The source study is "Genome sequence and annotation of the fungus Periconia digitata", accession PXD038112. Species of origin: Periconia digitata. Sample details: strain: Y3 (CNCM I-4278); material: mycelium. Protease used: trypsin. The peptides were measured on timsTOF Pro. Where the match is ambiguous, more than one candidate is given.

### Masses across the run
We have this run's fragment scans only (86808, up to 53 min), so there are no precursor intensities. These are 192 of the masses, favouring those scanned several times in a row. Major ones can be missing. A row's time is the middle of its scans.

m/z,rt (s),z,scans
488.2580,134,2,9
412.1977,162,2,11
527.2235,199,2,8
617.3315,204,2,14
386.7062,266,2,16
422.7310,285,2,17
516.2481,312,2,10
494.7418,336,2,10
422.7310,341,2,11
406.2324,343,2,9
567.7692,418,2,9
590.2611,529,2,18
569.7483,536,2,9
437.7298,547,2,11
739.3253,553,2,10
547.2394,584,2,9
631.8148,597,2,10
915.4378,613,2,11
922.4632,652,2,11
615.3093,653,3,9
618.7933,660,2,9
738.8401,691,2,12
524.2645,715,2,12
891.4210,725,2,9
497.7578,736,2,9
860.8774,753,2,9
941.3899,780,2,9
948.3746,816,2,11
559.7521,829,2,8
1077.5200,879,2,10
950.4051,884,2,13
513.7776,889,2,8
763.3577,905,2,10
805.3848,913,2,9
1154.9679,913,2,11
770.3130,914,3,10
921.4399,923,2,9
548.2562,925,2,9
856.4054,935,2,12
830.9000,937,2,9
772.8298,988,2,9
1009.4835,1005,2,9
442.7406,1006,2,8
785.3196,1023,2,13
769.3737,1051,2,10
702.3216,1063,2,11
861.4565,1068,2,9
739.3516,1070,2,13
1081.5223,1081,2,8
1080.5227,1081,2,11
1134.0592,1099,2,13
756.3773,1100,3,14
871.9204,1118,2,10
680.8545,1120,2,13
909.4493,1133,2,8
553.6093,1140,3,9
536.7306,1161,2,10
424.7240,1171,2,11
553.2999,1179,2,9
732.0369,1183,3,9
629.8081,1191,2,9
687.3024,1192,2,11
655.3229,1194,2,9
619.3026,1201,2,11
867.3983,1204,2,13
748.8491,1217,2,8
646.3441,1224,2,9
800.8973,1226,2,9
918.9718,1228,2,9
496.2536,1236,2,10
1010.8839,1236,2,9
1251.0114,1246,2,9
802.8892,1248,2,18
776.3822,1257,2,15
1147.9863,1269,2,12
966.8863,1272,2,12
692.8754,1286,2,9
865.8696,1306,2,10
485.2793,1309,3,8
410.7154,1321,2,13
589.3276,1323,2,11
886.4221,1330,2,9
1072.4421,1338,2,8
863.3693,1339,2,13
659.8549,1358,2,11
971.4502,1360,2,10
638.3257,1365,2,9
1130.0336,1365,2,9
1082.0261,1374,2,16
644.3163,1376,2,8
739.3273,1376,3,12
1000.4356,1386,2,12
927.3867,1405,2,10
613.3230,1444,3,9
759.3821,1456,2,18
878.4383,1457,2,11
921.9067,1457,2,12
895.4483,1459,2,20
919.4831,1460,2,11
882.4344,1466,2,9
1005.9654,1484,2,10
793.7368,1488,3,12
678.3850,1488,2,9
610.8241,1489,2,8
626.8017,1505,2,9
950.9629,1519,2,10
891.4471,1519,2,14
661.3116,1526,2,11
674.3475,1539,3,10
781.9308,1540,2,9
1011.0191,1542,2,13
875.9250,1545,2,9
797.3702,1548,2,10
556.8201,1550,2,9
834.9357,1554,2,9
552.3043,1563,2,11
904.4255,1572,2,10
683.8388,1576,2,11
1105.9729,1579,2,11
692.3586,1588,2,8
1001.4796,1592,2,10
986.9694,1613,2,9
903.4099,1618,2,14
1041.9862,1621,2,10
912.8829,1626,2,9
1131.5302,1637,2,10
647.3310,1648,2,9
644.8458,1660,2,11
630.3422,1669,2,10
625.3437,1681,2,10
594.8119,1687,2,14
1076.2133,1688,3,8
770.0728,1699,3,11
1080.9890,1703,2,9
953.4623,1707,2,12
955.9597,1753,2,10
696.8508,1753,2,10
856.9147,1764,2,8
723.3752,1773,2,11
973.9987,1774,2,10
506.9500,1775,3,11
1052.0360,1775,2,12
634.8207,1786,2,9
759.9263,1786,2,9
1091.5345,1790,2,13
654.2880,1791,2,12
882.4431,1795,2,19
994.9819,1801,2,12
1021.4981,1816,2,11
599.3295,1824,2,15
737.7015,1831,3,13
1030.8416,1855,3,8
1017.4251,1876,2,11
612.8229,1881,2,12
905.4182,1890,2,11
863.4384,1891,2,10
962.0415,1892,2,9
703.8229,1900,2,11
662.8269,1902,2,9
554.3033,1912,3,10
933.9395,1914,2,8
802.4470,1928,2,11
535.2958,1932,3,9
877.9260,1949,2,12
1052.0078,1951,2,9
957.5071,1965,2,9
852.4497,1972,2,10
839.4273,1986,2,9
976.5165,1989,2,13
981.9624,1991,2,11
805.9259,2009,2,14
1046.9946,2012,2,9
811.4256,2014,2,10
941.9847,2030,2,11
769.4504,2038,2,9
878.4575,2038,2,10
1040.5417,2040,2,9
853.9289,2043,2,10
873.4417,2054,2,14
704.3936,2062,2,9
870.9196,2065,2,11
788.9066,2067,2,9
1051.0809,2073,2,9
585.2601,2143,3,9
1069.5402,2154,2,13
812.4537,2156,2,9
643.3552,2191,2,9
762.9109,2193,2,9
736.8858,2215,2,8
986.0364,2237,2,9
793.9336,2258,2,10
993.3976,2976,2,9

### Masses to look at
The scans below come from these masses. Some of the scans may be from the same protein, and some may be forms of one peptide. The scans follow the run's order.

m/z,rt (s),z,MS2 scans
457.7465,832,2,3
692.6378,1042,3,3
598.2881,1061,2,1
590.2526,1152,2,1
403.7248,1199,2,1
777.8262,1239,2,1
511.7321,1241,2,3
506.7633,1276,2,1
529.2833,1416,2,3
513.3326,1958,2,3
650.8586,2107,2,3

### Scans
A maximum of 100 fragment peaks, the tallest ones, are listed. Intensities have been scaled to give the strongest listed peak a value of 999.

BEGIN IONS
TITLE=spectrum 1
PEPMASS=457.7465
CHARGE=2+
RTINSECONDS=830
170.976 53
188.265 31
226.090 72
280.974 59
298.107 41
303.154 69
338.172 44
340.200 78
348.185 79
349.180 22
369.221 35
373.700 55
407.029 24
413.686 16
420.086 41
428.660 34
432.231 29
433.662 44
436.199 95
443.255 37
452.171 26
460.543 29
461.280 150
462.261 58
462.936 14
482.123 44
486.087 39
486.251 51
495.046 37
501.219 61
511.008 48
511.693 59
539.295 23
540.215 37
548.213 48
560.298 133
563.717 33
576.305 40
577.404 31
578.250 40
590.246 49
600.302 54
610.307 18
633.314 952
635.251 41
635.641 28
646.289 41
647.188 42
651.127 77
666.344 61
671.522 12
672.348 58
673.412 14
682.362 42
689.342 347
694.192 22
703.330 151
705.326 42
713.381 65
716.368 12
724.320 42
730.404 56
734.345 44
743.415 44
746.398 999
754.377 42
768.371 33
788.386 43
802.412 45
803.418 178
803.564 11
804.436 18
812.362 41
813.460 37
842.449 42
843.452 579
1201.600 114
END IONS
Fragment ions: 348.185 is y4+ | 633.314 is y7+ +GDI | 746.398 is y8+ +L | 373.700 is y8++ | 843.452 is y9+ +P | 443.255 is y5-H2O+
Top hit: APLGDIGGSK (confidence 0.99)
Protein: Superoxide dismutase copper/zinc binding domain-containing protein (PDIGIT_LOCUS5991, A0A9W4XIK0)

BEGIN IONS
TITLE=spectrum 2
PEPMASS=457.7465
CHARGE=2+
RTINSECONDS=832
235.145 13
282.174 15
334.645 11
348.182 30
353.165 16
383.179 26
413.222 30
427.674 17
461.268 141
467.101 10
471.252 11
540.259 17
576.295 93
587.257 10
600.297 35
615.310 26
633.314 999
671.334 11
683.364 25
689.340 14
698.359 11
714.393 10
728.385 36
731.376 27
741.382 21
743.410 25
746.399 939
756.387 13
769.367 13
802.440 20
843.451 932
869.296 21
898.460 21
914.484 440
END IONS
Same precursor as scan 1 and at about the same time. Recurring here: that scan's y4+, y7+, y8+ and y9+.
Fragment ions: 348.182 is y4+ | 461.268 is y5+ +I | 576.295 is y6+ +D | 633.314 is y7+ +G | 746.399 is y8+ +L | 843.451 is y9+ +P | 615.310 is y7-H2O+ | 728.385 is y8-H2O+ | 413.222 is y9-H2O++ | 914.484 is precursor+
Top hit: APLGDIGGSK (confidence 0.99)
Protein: Superoxide dismutase copper/zinc binding domain-containing protein (PDIGIT_LOCUS5991, A0A9W4XIK0)

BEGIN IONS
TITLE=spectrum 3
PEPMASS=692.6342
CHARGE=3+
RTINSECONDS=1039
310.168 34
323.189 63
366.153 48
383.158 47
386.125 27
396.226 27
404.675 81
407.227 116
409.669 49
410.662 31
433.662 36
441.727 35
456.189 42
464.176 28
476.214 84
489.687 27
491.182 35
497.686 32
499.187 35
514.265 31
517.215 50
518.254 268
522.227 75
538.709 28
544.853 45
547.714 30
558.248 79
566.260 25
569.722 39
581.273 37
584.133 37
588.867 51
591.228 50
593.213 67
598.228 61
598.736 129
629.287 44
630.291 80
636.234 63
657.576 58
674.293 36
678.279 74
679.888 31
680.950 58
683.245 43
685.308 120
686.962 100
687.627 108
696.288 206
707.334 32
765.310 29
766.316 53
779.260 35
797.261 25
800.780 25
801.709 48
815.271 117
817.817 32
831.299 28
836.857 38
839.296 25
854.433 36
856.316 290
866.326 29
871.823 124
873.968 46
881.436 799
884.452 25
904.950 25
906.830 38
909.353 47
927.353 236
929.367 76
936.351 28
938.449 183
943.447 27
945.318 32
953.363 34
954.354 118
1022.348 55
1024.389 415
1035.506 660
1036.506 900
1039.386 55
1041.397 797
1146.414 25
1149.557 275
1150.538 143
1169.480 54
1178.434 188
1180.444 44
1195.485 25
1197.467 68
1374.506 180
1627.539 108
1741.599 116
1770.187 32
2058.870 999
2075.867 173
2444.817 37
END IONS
Fragment ions: 310.168 is y2+ +YK | 407.227 is y3+ +P | 685.308 is y5+ +YD | 881.436 is y7+ +PV | 938.449 is y8+ +G | 1035.506 is y9+ +P | 518.254 is y9++ | 1149.557 is y10+ +N | 581.273 is b5+ | 696.288 is b6+ +D | 856.316 is b7+ +C[Carbamidomethyl] | 927.353 is b8+ +A | 464.176 is b8++ | 1041.397 is b9+ +N | 569.722 is b10++ +P | 1195.485 is b11+ +G | 598.228 is b11++ | 476.214 is b4-H2O+ | 678.279 is b6-H2O+ | 839.296 is b7-NH3+ | 909.353 is b8-H2O+ | 1024.389 is b9-NH3+ | 1178.434 is b11-NH3+ | 686.962 is precursor-NH3+++ | 514.265 is int PGPVY | 629.287 is int PGPVYD
Top hit: IHENSDC[Carbamidomethyl]ANPGPVYDPYK (confidence 0.99)
Protein: Superoxide dismutase copper/zinc binding domain-containing protein (PDIGIT_LOCUS5991, A0A9W4XIK0)

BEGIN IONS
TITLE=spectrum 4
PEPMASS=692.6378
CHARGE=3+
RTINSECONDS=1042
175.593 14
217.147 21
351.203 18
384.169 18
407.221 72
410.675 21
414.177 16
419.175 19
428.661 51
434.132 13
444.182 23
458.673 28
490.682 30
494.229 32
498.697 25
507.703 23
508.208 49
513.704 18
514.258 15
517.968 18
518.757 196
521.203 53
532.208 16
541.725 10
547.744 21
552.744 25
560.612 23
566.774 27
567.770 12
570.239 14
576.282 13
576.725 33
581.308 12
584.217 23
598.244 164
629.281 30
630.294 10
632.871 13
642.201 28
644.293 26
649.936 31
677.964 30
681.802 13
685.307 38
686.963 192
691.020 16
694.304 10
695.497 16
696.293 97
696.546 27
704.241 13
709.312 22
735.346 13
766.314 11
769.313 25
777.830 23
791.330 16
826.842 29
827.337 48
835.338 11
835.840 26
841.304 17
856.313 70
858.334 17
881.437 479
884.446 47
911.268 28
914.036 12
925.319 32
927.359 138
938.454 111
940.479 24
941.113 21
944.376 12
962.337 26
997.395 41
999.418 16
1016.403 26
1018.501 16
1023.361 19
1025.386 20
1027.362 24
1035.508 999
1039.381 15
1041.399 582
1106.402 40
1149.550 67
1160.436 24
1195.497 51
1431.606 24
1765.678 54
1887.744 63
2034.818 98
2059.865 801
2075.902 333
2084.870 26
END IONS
Same precursor as scan 3 and at about the same time. The peaks in common include scan 3's b9+, b11+, y3+, y5+, y7+, y8+, y9+ and y10+.
Fragment ions: 407.221 is y3+ +PYK | 685.307 is y5+ +YD | 881.437 is y7+ +PV | 938.454 is y8+ +G | 1035.508 is y9+ +P | 1149.550 is y10+ +N | 494.229 is b4+ | 696.293 is b6+ +SD | 856.313 is b7+ +C[Carbamidomethyl] | 428.661 is b7++ | 927.359 is b8+ +A | 1041.399 is b9+ +N | 521.203 is b9++ | 1195.497 is b11+ +PG | 598.244 is b11++ | 777.830 is b14++ +PVY | 835.338 is b15++ +D | 1018.501 is y9-NH3+ | 566.774 is y10-NH3++ | 681.802 is y12-H2O++ | 769.313 is b14-NH3++ | 826.842 is b15-NH3++ | 686.963 is precursor-NH3+++ | 2075.902 is precursor+ | 351.203 is int PGPV | 434.132 is int SDC[Carbamidomethyl]A | 827.337 is b15-NH3++ isotope
Top hit: IHENSDC[Carbamidomethyl]ANPGPVYDPYK (confidence 0.99)
Protein: Superoxide dismutase copper/zinc binding domain-containing protein (PDIGIT_LOCUS5991, A0A9W4XIK0)

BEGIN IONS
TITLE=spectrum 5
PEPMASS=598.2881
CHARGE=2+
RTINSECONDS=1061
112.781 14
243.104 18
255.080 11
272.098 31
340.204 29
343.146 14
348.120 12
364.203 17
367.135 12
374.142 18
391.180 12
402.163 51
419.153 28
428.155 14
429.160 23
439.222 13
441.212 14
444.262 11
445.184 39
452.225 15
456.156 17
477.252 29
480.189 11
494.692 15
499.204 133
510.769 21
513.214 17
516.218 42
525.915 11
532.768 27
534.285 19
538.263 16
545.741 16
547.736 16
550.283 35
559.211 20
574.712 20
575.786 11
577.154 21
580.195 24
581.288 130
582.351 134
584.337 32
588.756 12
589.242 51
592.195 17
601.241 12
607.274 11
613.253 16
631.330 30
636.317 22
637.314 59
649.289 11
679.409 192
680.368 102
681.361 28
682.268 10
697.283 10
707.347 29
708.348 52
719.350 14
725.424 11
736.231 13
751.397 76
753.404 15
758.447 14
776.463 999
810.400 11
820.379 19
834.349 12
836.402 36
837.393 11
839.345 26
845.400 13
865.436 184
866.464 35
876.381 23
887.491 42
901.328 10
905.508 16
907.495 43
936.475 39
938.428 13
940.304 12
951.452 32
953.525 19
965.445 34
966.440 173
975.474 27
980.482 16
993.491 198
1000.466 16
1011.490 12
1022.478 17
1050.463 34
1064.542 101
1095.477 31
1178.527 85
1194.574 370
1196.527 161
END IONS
Fragment ions: 581.288 is y5+ | 680.368 is y6+ +V | 751.397 is y7+ +A | 865.436 is y8+ +N | 936.475 is y9+ +A | 993.491 is y10+ +G | 1064.542 is y11+ +A | 532.768 is y11++ | 445.184 is b5+ | 516.218 is b6+ +A | 975.474 is y10-H2O+ | 428.155 is b5-NH3+ | 499.204 is b6-NH3+ | 845.400 is b9-H2O+
Top hit: MAGANAVFTGEK (confidence 0.99)
Protein: biotin synthase (PDIGIT_LOCUS2782, A0A9W4U665)

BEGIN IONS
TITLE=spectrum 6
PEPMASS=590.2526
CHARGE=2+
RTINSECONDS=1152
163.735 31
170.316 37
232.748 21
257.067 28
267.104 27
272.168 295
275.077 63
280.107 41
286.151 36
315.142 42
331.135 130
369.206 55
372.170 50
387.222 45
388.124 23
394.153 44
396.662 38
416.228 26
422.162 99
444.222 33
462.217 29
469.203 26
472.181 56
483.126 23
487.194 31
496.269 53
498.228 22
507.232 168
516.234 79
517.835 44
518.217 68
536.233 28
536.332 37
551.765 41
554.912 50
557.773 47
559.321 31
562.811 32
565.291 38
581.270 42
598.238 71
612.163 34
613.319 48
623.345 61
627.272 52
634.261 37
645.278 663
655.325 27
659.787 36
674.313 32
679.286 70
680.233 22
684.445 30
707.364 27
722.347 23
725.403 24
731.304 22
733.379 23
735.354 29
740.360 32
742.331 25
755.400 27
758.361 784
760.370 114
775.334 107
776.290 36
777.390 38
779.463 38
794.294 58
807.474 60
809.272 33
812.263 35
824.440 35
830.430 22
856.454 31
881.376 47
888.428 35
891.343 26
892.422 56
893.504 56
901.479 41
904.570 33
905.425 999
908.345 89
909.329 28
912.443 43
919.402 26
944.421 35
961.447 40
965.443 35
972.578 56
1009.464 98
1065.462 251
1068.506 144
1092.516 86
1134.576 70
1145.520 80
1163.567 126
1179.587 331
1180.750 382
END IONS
Fragment ions: 272.168 is y2+ +PR | 516.234 is y4+ +ED | 645.278 is y5+ +E | 758.361 is y6+ +L | 905.425 is y7+ +F | 1065.462 is y8+ +C[Carbamidomethyl] | 275.077 is b3+ +GGC[Carbamidomethyl] | 908.345 is b8+ | 498.228 is y4-H2O+ | 627.272 is y5-H2O+ | 740.360 is y6-H2O+ | 257.067 is b3-H2O+ | 372.170 is int LEE
Top hit: GGC[Carbamidomethyl]FLEEDPR (confidence 0.99)
Protein: Carrier domain-containing protein (PDIGIT_LOCUS1692, A0A9W4XKQ7)

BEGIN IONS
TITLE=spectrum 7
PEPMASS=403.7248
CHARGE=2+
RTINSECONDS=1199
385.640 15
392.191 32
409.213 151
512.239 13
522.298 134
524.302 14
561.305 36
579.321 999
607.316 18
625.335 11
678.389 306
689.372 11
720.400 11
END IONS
Fragment ions: 409.213 is y3+ +SFR | 522.298 is y4+ +I | 579.321 is y5+ +G | 678.389 is y6+ +V | 392.191 is y3-NH3+ | 561.305 is y5-H2O+
Top hit: GAVGISFR (confidence 0.99)
Protein: Superoxide dismutase copper/zinc binding domain-containing protein (PDIGIT_LOCUS5991, A0A9W4XIK0)

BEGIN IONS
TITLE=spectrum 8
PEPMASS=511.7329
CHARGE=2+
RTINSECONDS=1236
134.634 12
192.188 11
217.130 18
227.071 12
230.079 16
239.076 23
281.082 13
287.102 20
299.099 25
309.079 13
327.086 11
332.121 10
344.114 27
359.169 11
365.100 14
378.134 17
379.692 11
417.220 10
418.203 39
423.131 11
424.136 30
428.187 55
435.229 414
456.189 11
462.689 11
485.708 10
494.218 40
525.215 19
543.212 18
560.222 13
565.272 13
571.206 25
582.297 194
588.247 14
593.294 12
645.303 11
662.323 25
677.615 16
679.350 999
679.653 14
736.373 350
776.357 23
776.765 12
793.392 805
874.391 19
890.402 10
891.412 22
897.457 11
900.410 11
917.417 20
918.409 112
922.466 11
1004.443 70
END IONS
Fragment ions: 435.229 is y3+ +PYR | 582.297 is y4+ +F | 679.350 is y5+ +P | 736.373 is y6+ +G | 793.392 is y7+ +G | 230.079 is b2+ +DN | 287.102 is b3+ +G | 344.114 is b4+ +G | 588.247 is b6+ +PF | 417.220 is y3-H2O+ | 418.203 is y3-NH3+ | 565.272 is y4-NH3+ | 662.323 is y5-NH3+ | 776.357 is y7-NH3+ | 890.402 is y8-NH3+ | 327.086 is b4-NH3+ | 424.136 is b5-NH3+ | 571.206 is b6-NH3+ | 359.169 is int GGPF
Top hit: DNGGPFPYR (confidence 0.99)
Protein: Superoxide dismutase copper/zinc binding domain-containing protein (PDIGIT_LOCUS5991, A0A9W4XIK0)

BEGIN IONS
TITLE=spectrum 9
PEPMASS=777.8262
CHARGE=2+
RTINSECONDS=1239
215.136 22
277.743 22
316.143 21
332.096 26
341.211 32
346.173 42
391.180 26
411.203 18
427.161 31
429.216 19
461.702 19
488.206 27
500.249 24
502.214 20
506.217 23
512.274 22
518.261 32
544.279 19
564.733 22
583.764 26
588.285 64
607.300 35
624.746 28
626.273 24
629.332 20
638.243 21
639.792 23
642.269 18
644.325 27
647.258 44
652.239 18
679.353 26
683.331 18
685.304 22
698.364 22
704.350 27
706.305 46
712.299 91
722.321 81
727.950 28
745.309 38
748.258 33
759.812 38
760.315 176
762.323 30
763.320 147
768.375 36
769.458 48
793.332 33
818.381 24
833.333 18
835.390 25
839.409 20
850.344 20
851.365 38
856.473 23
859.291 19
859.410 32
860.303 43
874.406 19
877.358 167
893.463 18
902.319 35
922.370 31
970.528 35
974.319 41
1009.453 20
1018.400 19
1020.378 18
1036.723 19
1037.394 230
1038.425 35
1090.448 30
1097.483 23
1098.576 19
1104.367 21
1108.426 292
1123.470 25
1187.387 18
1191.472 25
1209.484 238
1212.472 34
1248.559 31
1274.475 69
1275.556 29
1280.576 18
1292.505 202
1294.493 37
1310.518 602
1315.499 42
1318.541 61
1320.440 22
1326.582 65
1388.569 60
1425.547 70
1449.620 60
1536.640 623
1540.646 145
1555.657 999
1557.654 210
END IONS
Fragment ions: 391.180 is y3+ +EDK | 706.305 is y5+ +WE | 763.320 is y6+ +G | 877.358 is y7+ +N | 1037.394 is y8+ +C[Carbamidomethyl] | 1108.426 is y9+ +A | 1209.484 is y10+ +T | 1310.518 is y11+ +T | 712.299 is y12++ +L | 346.173 is b3+ +MLT | 518.261 is b5+ +TA | 502.214 is y4-H2O+ | 745.309 is y6-H2O+ | 1020.378 is y8-NH3+ | 1191.472 is y10-H2O+ | 1292.505 is y11-H2O+ | 647.258 is y11-NH3++ | 429.216 is b4-H2O+ | 500.249 is b5-H2O+ | 1018.400 is b9-NH3+
Top hit: MLTTAC[Carbamidomethyl]NGWEEDK (confidence 0.99)
Protein: biotin synthase (PDIGIT_LOCUS2782, A0A9W4U665)

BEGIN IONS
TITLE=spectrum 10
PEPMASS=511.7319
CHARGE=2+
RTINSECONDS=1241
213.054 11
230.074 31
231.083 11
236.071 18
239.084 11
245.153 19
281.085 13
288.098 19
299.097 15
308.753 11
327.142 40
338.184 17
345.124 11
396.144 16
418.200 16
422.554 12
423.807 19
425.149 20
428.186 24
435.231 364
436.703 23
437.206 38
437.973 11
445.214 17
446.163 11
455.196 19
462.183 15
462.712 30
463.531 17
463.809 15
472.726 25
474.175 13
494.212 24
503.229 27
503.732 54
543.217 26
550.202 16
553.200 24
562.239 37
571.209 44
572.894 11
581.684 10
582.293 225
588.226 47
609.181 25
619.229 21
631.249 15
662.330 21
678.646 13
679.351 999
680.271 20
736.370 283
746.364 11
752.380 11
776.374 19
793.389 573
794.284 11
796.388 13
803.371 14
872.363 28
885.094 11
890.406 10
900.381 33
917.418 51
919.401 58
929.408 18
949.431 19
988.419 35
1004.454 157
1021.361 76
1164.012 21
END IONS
Same precursor as scan 8 and at about the same time. The peaks in common include that scan's b2+, y3+, y4+, y5+, y6+ and y7+.
Fragment ions: 338.184 is y2+ +YR | 435.231 is y3+ +P | 582.293 is y4+ +F | 679.351 is y5+ +P | 736.370 is y6+ +G | 793.389 is y7+ +G | 230.074 is b2+ +DN | 588.226 is b6+ | 418.200 is y3-NH3+ | 662.330 is y5-NH3+ | 776.374 is y7-NH3+ | 890.406 is y8-NH3+ | 571.209 is b6-NH3+ | 503.229 is precursor-NH3++
Top hit: DNGGPFPYR (confidence 0.99)
Protein: Superoxide dismutase copper/zinc binding domain-containing protein (PDIGIT_LOCUS5991, A0A9W4XIK0)

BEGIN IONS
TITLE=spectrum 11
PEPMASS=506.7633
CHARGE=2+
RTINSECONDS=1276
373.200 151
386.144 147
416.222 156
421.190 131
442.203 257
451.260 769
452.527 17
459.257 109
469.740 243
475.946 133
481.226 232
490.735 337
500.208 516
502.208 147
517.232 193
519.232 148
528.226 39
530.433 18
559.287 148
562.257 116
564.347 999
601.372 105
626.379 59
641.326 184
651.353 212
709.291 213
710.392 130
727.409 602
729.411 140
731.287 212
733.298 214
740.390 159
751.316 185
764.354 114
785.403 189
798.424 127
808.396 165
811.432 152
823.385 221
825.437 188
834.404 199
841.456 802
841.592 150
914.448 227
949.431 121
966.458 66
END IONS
Fragment ions: 451.260 is y3+ +YLR | 564.347 is y4+ +L | 727.409 is y5+ +Y | 841.456 is y6+ +N | 562.257 is b5+ | 710.392 is y5-NH3+ | 469.740 is y7-NH3++
Top hit: GNNYLYLR (confidence 0.99)
Protein: GTP-binding protein (PDIGIT_LOCUS9641, A0A9W4ULP6)

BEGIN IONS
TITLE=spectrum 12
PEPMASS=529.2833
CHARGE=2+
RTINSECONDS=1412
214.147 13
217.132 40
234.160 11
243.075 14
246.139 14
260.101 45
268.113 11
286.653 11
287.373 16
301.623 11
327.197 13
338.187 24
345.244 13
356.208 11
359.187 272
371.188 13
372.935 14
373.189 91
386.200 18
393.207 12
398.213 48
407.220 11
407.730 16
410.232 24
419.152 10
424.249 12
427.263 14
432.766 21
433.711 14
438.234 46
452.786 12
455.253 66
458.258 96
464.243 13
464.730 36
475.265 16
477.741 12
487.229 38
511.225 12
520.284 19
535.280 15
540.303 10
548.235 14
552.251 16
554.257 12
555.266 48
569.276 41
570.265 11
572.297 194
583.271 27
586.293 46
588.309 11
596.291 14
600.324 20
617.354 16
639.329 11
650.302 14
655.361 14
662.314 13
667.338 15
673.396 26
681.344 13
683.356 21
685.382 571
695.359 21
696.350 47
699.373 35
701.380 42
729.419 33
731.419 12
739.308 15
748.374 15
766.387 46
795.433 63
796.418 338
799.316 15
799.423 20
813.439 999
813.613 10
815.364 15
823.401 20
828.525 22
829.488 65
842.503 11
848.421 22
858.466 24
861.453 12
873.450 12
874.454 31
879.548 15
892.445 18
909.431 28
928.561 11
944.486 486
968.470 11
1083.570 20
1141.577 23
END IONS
Fragment ions: 359.187 is y3+ +PDK | 458.258 is y4+ +V | 572.297 is y5+ +N | 286.653 is y5++ | 685.382 is y6+ +I | 813.439 is y7+ +Q | 407.220 is y7++ | 944.486 is y8+ +M | 373.189 is b3+ +LMQ | 600.324 is b5+ +IN | 699.373 is b6+ +V | 555.266 is y5-NH3+ | 795.433 is y7-H2O+ | 796.418 is y7-NH3+ | 398.213 is y7-H2O++ | 464.243 is y8-NH3++ | 217.132 is a2+ | 520.284 is precursor-H2O++ | 327.197 is int INV | 424.249 is int INVP | 487.229 is int MQIN
Top hit: LMQINVPDK (confidence 0.99)
Protein: Superoxide dismutase copper/zinc binding domain-containing protein (PDIGIT_LOCUS5991, A0A9W4XIK0)

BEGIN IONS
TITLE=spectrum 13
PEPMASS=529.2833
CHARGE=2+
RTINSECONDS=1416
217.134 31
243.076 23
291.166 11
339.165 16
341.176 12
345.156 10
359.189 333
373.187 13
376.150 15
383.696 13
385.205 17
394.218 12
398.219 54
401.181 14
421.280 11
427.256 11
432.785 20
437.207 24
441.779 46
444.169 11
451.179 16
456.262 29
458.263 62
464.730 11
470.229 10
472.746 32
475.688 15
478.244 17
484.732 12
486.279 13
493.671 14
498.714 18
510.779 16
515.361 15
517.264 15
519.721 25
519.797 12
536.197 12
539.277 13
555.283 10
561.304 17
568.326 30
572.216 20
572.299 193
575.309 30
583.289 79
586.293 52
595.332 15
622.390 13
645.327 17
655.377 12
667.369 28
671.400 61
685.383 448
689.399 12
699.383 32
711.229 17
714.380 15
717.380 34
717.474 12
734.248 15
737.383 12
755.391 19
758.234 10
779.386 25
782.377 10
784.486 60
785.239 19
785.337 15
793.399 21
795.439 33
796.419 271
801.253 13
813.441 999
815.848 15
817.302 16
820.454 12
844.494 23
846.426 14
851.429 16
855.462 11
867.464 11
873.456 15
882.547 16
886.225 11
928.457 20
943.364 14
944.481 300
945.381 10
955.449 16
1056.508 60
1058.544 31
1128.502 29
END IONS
The same precursor as scan 12 and at about the same time. Shared peaks include that scan's b3+, b6+, y3+, y4+, y5+, y6+, y7+ and y8+.
Fragment ions: 359.189 is y3+ +PDK | 458.263 is y4+ +V | 572.299 is y5+ +N | 685.383 is y6+ +I | 813.441 is y7+ +Q | 944.481 is y8+ +M | 472.746 is y8++ | 373.187 is b3+ +LMQ | 486.279 is b4+ +I | 699.383 is b6+ +NV | 341.176 is y3-H2O+ | 555.283 is y5-NH3+ | 667.369 is y6-H2O+ | 795.439 is y7-H2O+ | 796.419 is y7-NH3+ | 398.219 is y7-H2O++ | 583.289 is b5-NH3+ | 217.134 is a2+
Top hit: LMQINVPDK (confidence 0.99)
Protein: Superoxide dismutase copper/zinc binding domain-containing protein (PDIGIT_LOCUS5991, A0A9W4XIK0)

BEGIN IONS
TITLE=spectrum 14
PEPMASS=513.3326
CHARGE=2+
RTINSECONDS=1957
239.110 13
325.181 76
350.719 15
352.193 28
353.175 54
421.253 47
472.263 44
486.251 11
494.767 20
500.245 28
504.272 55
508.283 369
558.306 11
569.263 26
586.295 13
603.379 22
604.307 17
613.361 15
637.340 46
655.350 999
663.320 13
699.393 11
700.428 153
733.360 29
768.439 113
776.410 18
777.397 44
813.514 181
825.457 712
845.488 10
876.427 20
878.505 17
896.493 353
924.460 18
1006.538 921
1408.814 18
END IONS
Fragment ions: 603.379 is y5+ | 700.428 is y6+ +P | 350.719 is y6++ | 813.514 is y7+ +L
Top hit: LVLPTTIIR (confidence 0.55)
Protein: biotin synthase (PDIGIT_LOCUS2782, A0A9W4U665), if the peptide is right
Further peaks fit a co-eluting peptide: QAGLFSFVR/2 at m/z 512.78, with 421.253 is y3+ | 604.307 is b6+ | 768.439 is y6+ | 825.457 is y7+ | 896.493 is y8+

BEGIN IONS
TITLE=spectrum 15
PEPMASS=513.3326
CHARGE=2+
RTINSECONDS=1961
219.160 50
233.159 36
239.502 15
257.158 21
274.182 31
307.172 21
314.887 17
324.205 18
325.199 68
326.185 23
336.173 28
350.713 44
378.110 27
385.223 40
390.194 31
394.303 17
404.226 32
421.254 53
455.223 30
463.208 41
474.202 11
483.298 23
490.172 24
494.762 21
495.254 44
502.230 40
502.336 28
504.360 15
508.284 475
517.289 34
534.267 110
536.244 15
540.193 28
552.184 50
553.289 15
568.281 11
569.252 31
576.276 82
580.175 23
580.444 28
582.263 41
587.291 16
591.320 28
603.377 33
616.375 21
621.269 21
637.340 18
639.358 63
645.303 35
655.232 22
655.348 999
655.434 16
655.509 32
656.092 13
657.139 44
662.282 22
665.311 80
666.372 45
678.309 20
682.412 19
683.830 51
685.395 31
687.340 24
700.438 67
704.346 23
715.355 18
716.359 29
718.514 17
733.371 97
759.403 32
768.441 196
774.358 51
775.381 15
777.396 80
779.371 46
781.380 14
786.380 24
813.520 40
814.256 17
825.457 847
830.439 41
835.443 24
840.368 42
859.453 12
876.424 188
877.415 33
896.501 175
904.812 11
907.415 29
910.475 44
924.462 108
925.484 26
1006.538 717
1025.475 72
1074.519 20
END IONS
Fragment ions: 502.336 is y4+ | 603.377 is y5+ +T | 700.438 is y6+ +P | 813.520 is y7+ +L | 682.412 is y6-H2O+
Top hit: LVLPTTIIR (confidence 0.50)
Protein: biotin synthase (PDIGIT_LOCUS2782, A0A9W4U665), if the peptide is right
Further peaks fit a co-eluting peptide: QAGLFSFVR/2 at m/z 512.78, with 421.254 is y3+ | 508.284 is y4+ | 768.441 is y6+ | 825.457 is y7+ | 896.501 is y8+

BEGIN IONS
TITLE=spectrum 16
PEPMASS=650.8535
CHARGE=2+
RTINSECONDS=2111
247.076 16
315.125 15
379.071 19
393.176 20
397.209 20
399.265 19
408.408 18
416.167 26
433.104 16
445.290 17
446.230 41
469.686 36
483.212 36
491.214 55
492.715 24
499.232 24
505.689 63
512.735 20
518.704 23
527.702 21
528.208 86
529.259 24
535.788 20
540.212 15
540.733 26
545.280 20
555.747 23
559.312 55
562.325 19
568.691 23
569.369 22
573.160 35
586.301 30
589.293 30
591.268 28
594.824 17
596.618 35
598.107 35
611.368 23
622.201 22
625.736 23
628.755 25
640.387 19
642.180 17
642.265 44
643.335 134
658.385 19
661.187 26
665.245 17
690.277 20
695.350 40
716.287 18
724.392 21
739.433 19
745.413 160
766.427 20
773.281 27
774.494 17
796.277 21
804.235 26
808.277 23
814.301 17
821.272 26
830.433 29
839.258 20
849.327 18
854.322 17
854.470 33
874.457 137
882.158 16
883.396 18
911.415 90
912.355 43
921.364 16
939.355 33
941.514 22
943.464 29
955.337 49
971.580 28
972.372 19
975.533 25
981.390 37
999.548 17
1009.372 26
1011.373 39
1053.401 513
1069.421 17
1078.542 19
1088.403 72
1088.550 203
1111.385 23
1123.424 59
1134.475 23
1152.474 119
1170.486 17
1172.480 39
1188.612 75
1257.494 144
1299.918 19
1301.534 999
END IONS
Fragment ions: 446.230 is y4+ | 559.312 is y5+ +L | 658.385 is y6+ +V | 745.413 is y7+ +S | 874.457 is y8+ +E | 1088.550 is y10+ +DV | 643.335 is b6+ | 724.392 is b7-H2O+
Top hit: IVDVESVLEAAR (confidence 0.99)
Protein: biotin synthase (PDIGIT_LOCUS2782, A0A9W4U665)

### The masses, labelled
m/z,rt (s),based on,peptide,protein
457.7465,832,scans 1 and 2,APLGDIGGSK,Superoxide dismutase copper/zinc binding domain-containing protein (A0A9W4XIK0)
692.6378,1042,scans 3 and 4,IHENSDC[Carbamidomethyl]ANPGPVYDPYK,Superoxide dismutase copper/zinc binding domain-containing protein (A0A9W4XIK0)
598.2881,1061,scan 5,MAGANAVFTGEK,biotin synthase (A0A9W4U665)
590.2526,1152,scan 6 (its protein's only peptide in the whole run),GGC[Carbamidomethyl]FLEEDPR,Carrier domain-containing protein (A0A9W4XKQ7) (rests on one peptide)
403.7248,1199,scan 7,GAVGISFR,Superoxide dismutase copper/zinc binding domain-containing protein (A0A9W4XIK0)
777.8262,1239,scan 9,MLTTAC[Carbamidomethyl]NGWEEDK,biotin synthase (A0A9W4U665)
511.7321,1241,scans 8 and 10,DNGGPFPYR,Superoxide dismutase copper/zinc binding domain-containing protein (A0A9W4XIK0)
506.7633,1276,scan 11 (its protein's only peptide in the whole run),GNNYLYLR,GTP-binding protein (A0A9W4ULP6) (rests on one peptide)
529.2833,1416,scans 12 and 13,LMQINVPDK,Superoxide dismutase copper/zinc binding domain-containing protein (A0A9W4XIK0)
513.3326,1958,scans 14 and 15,LVLPTTIIR (uncertain),"biotin synthase (A0A9W4U665), if the peptide is right"
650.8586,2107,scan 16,IVDVESVLEAAR,biotin synthase (A0A9W4U665)

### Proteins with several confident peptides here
- Scans 1, 2, 3, 4, 7, 8, 10, 12 and 13: 5 peptides of Superoxide dismutase copper/zinc binding domain-containing protein (PDIGIT_LOCUS5991, A0A9W4XIK0). These scans cover residues 94-101, 108-134 and 143-161 of its 278 residues.
- Scans 5, 9 and 16: 3 peptides of biotin synthase (PDIGIT_LOCUS2782, A0A9W4U665). These scans cover residues 131-142 and 336-360 of its 416 residues. Scans 14 and 15 may belong here too.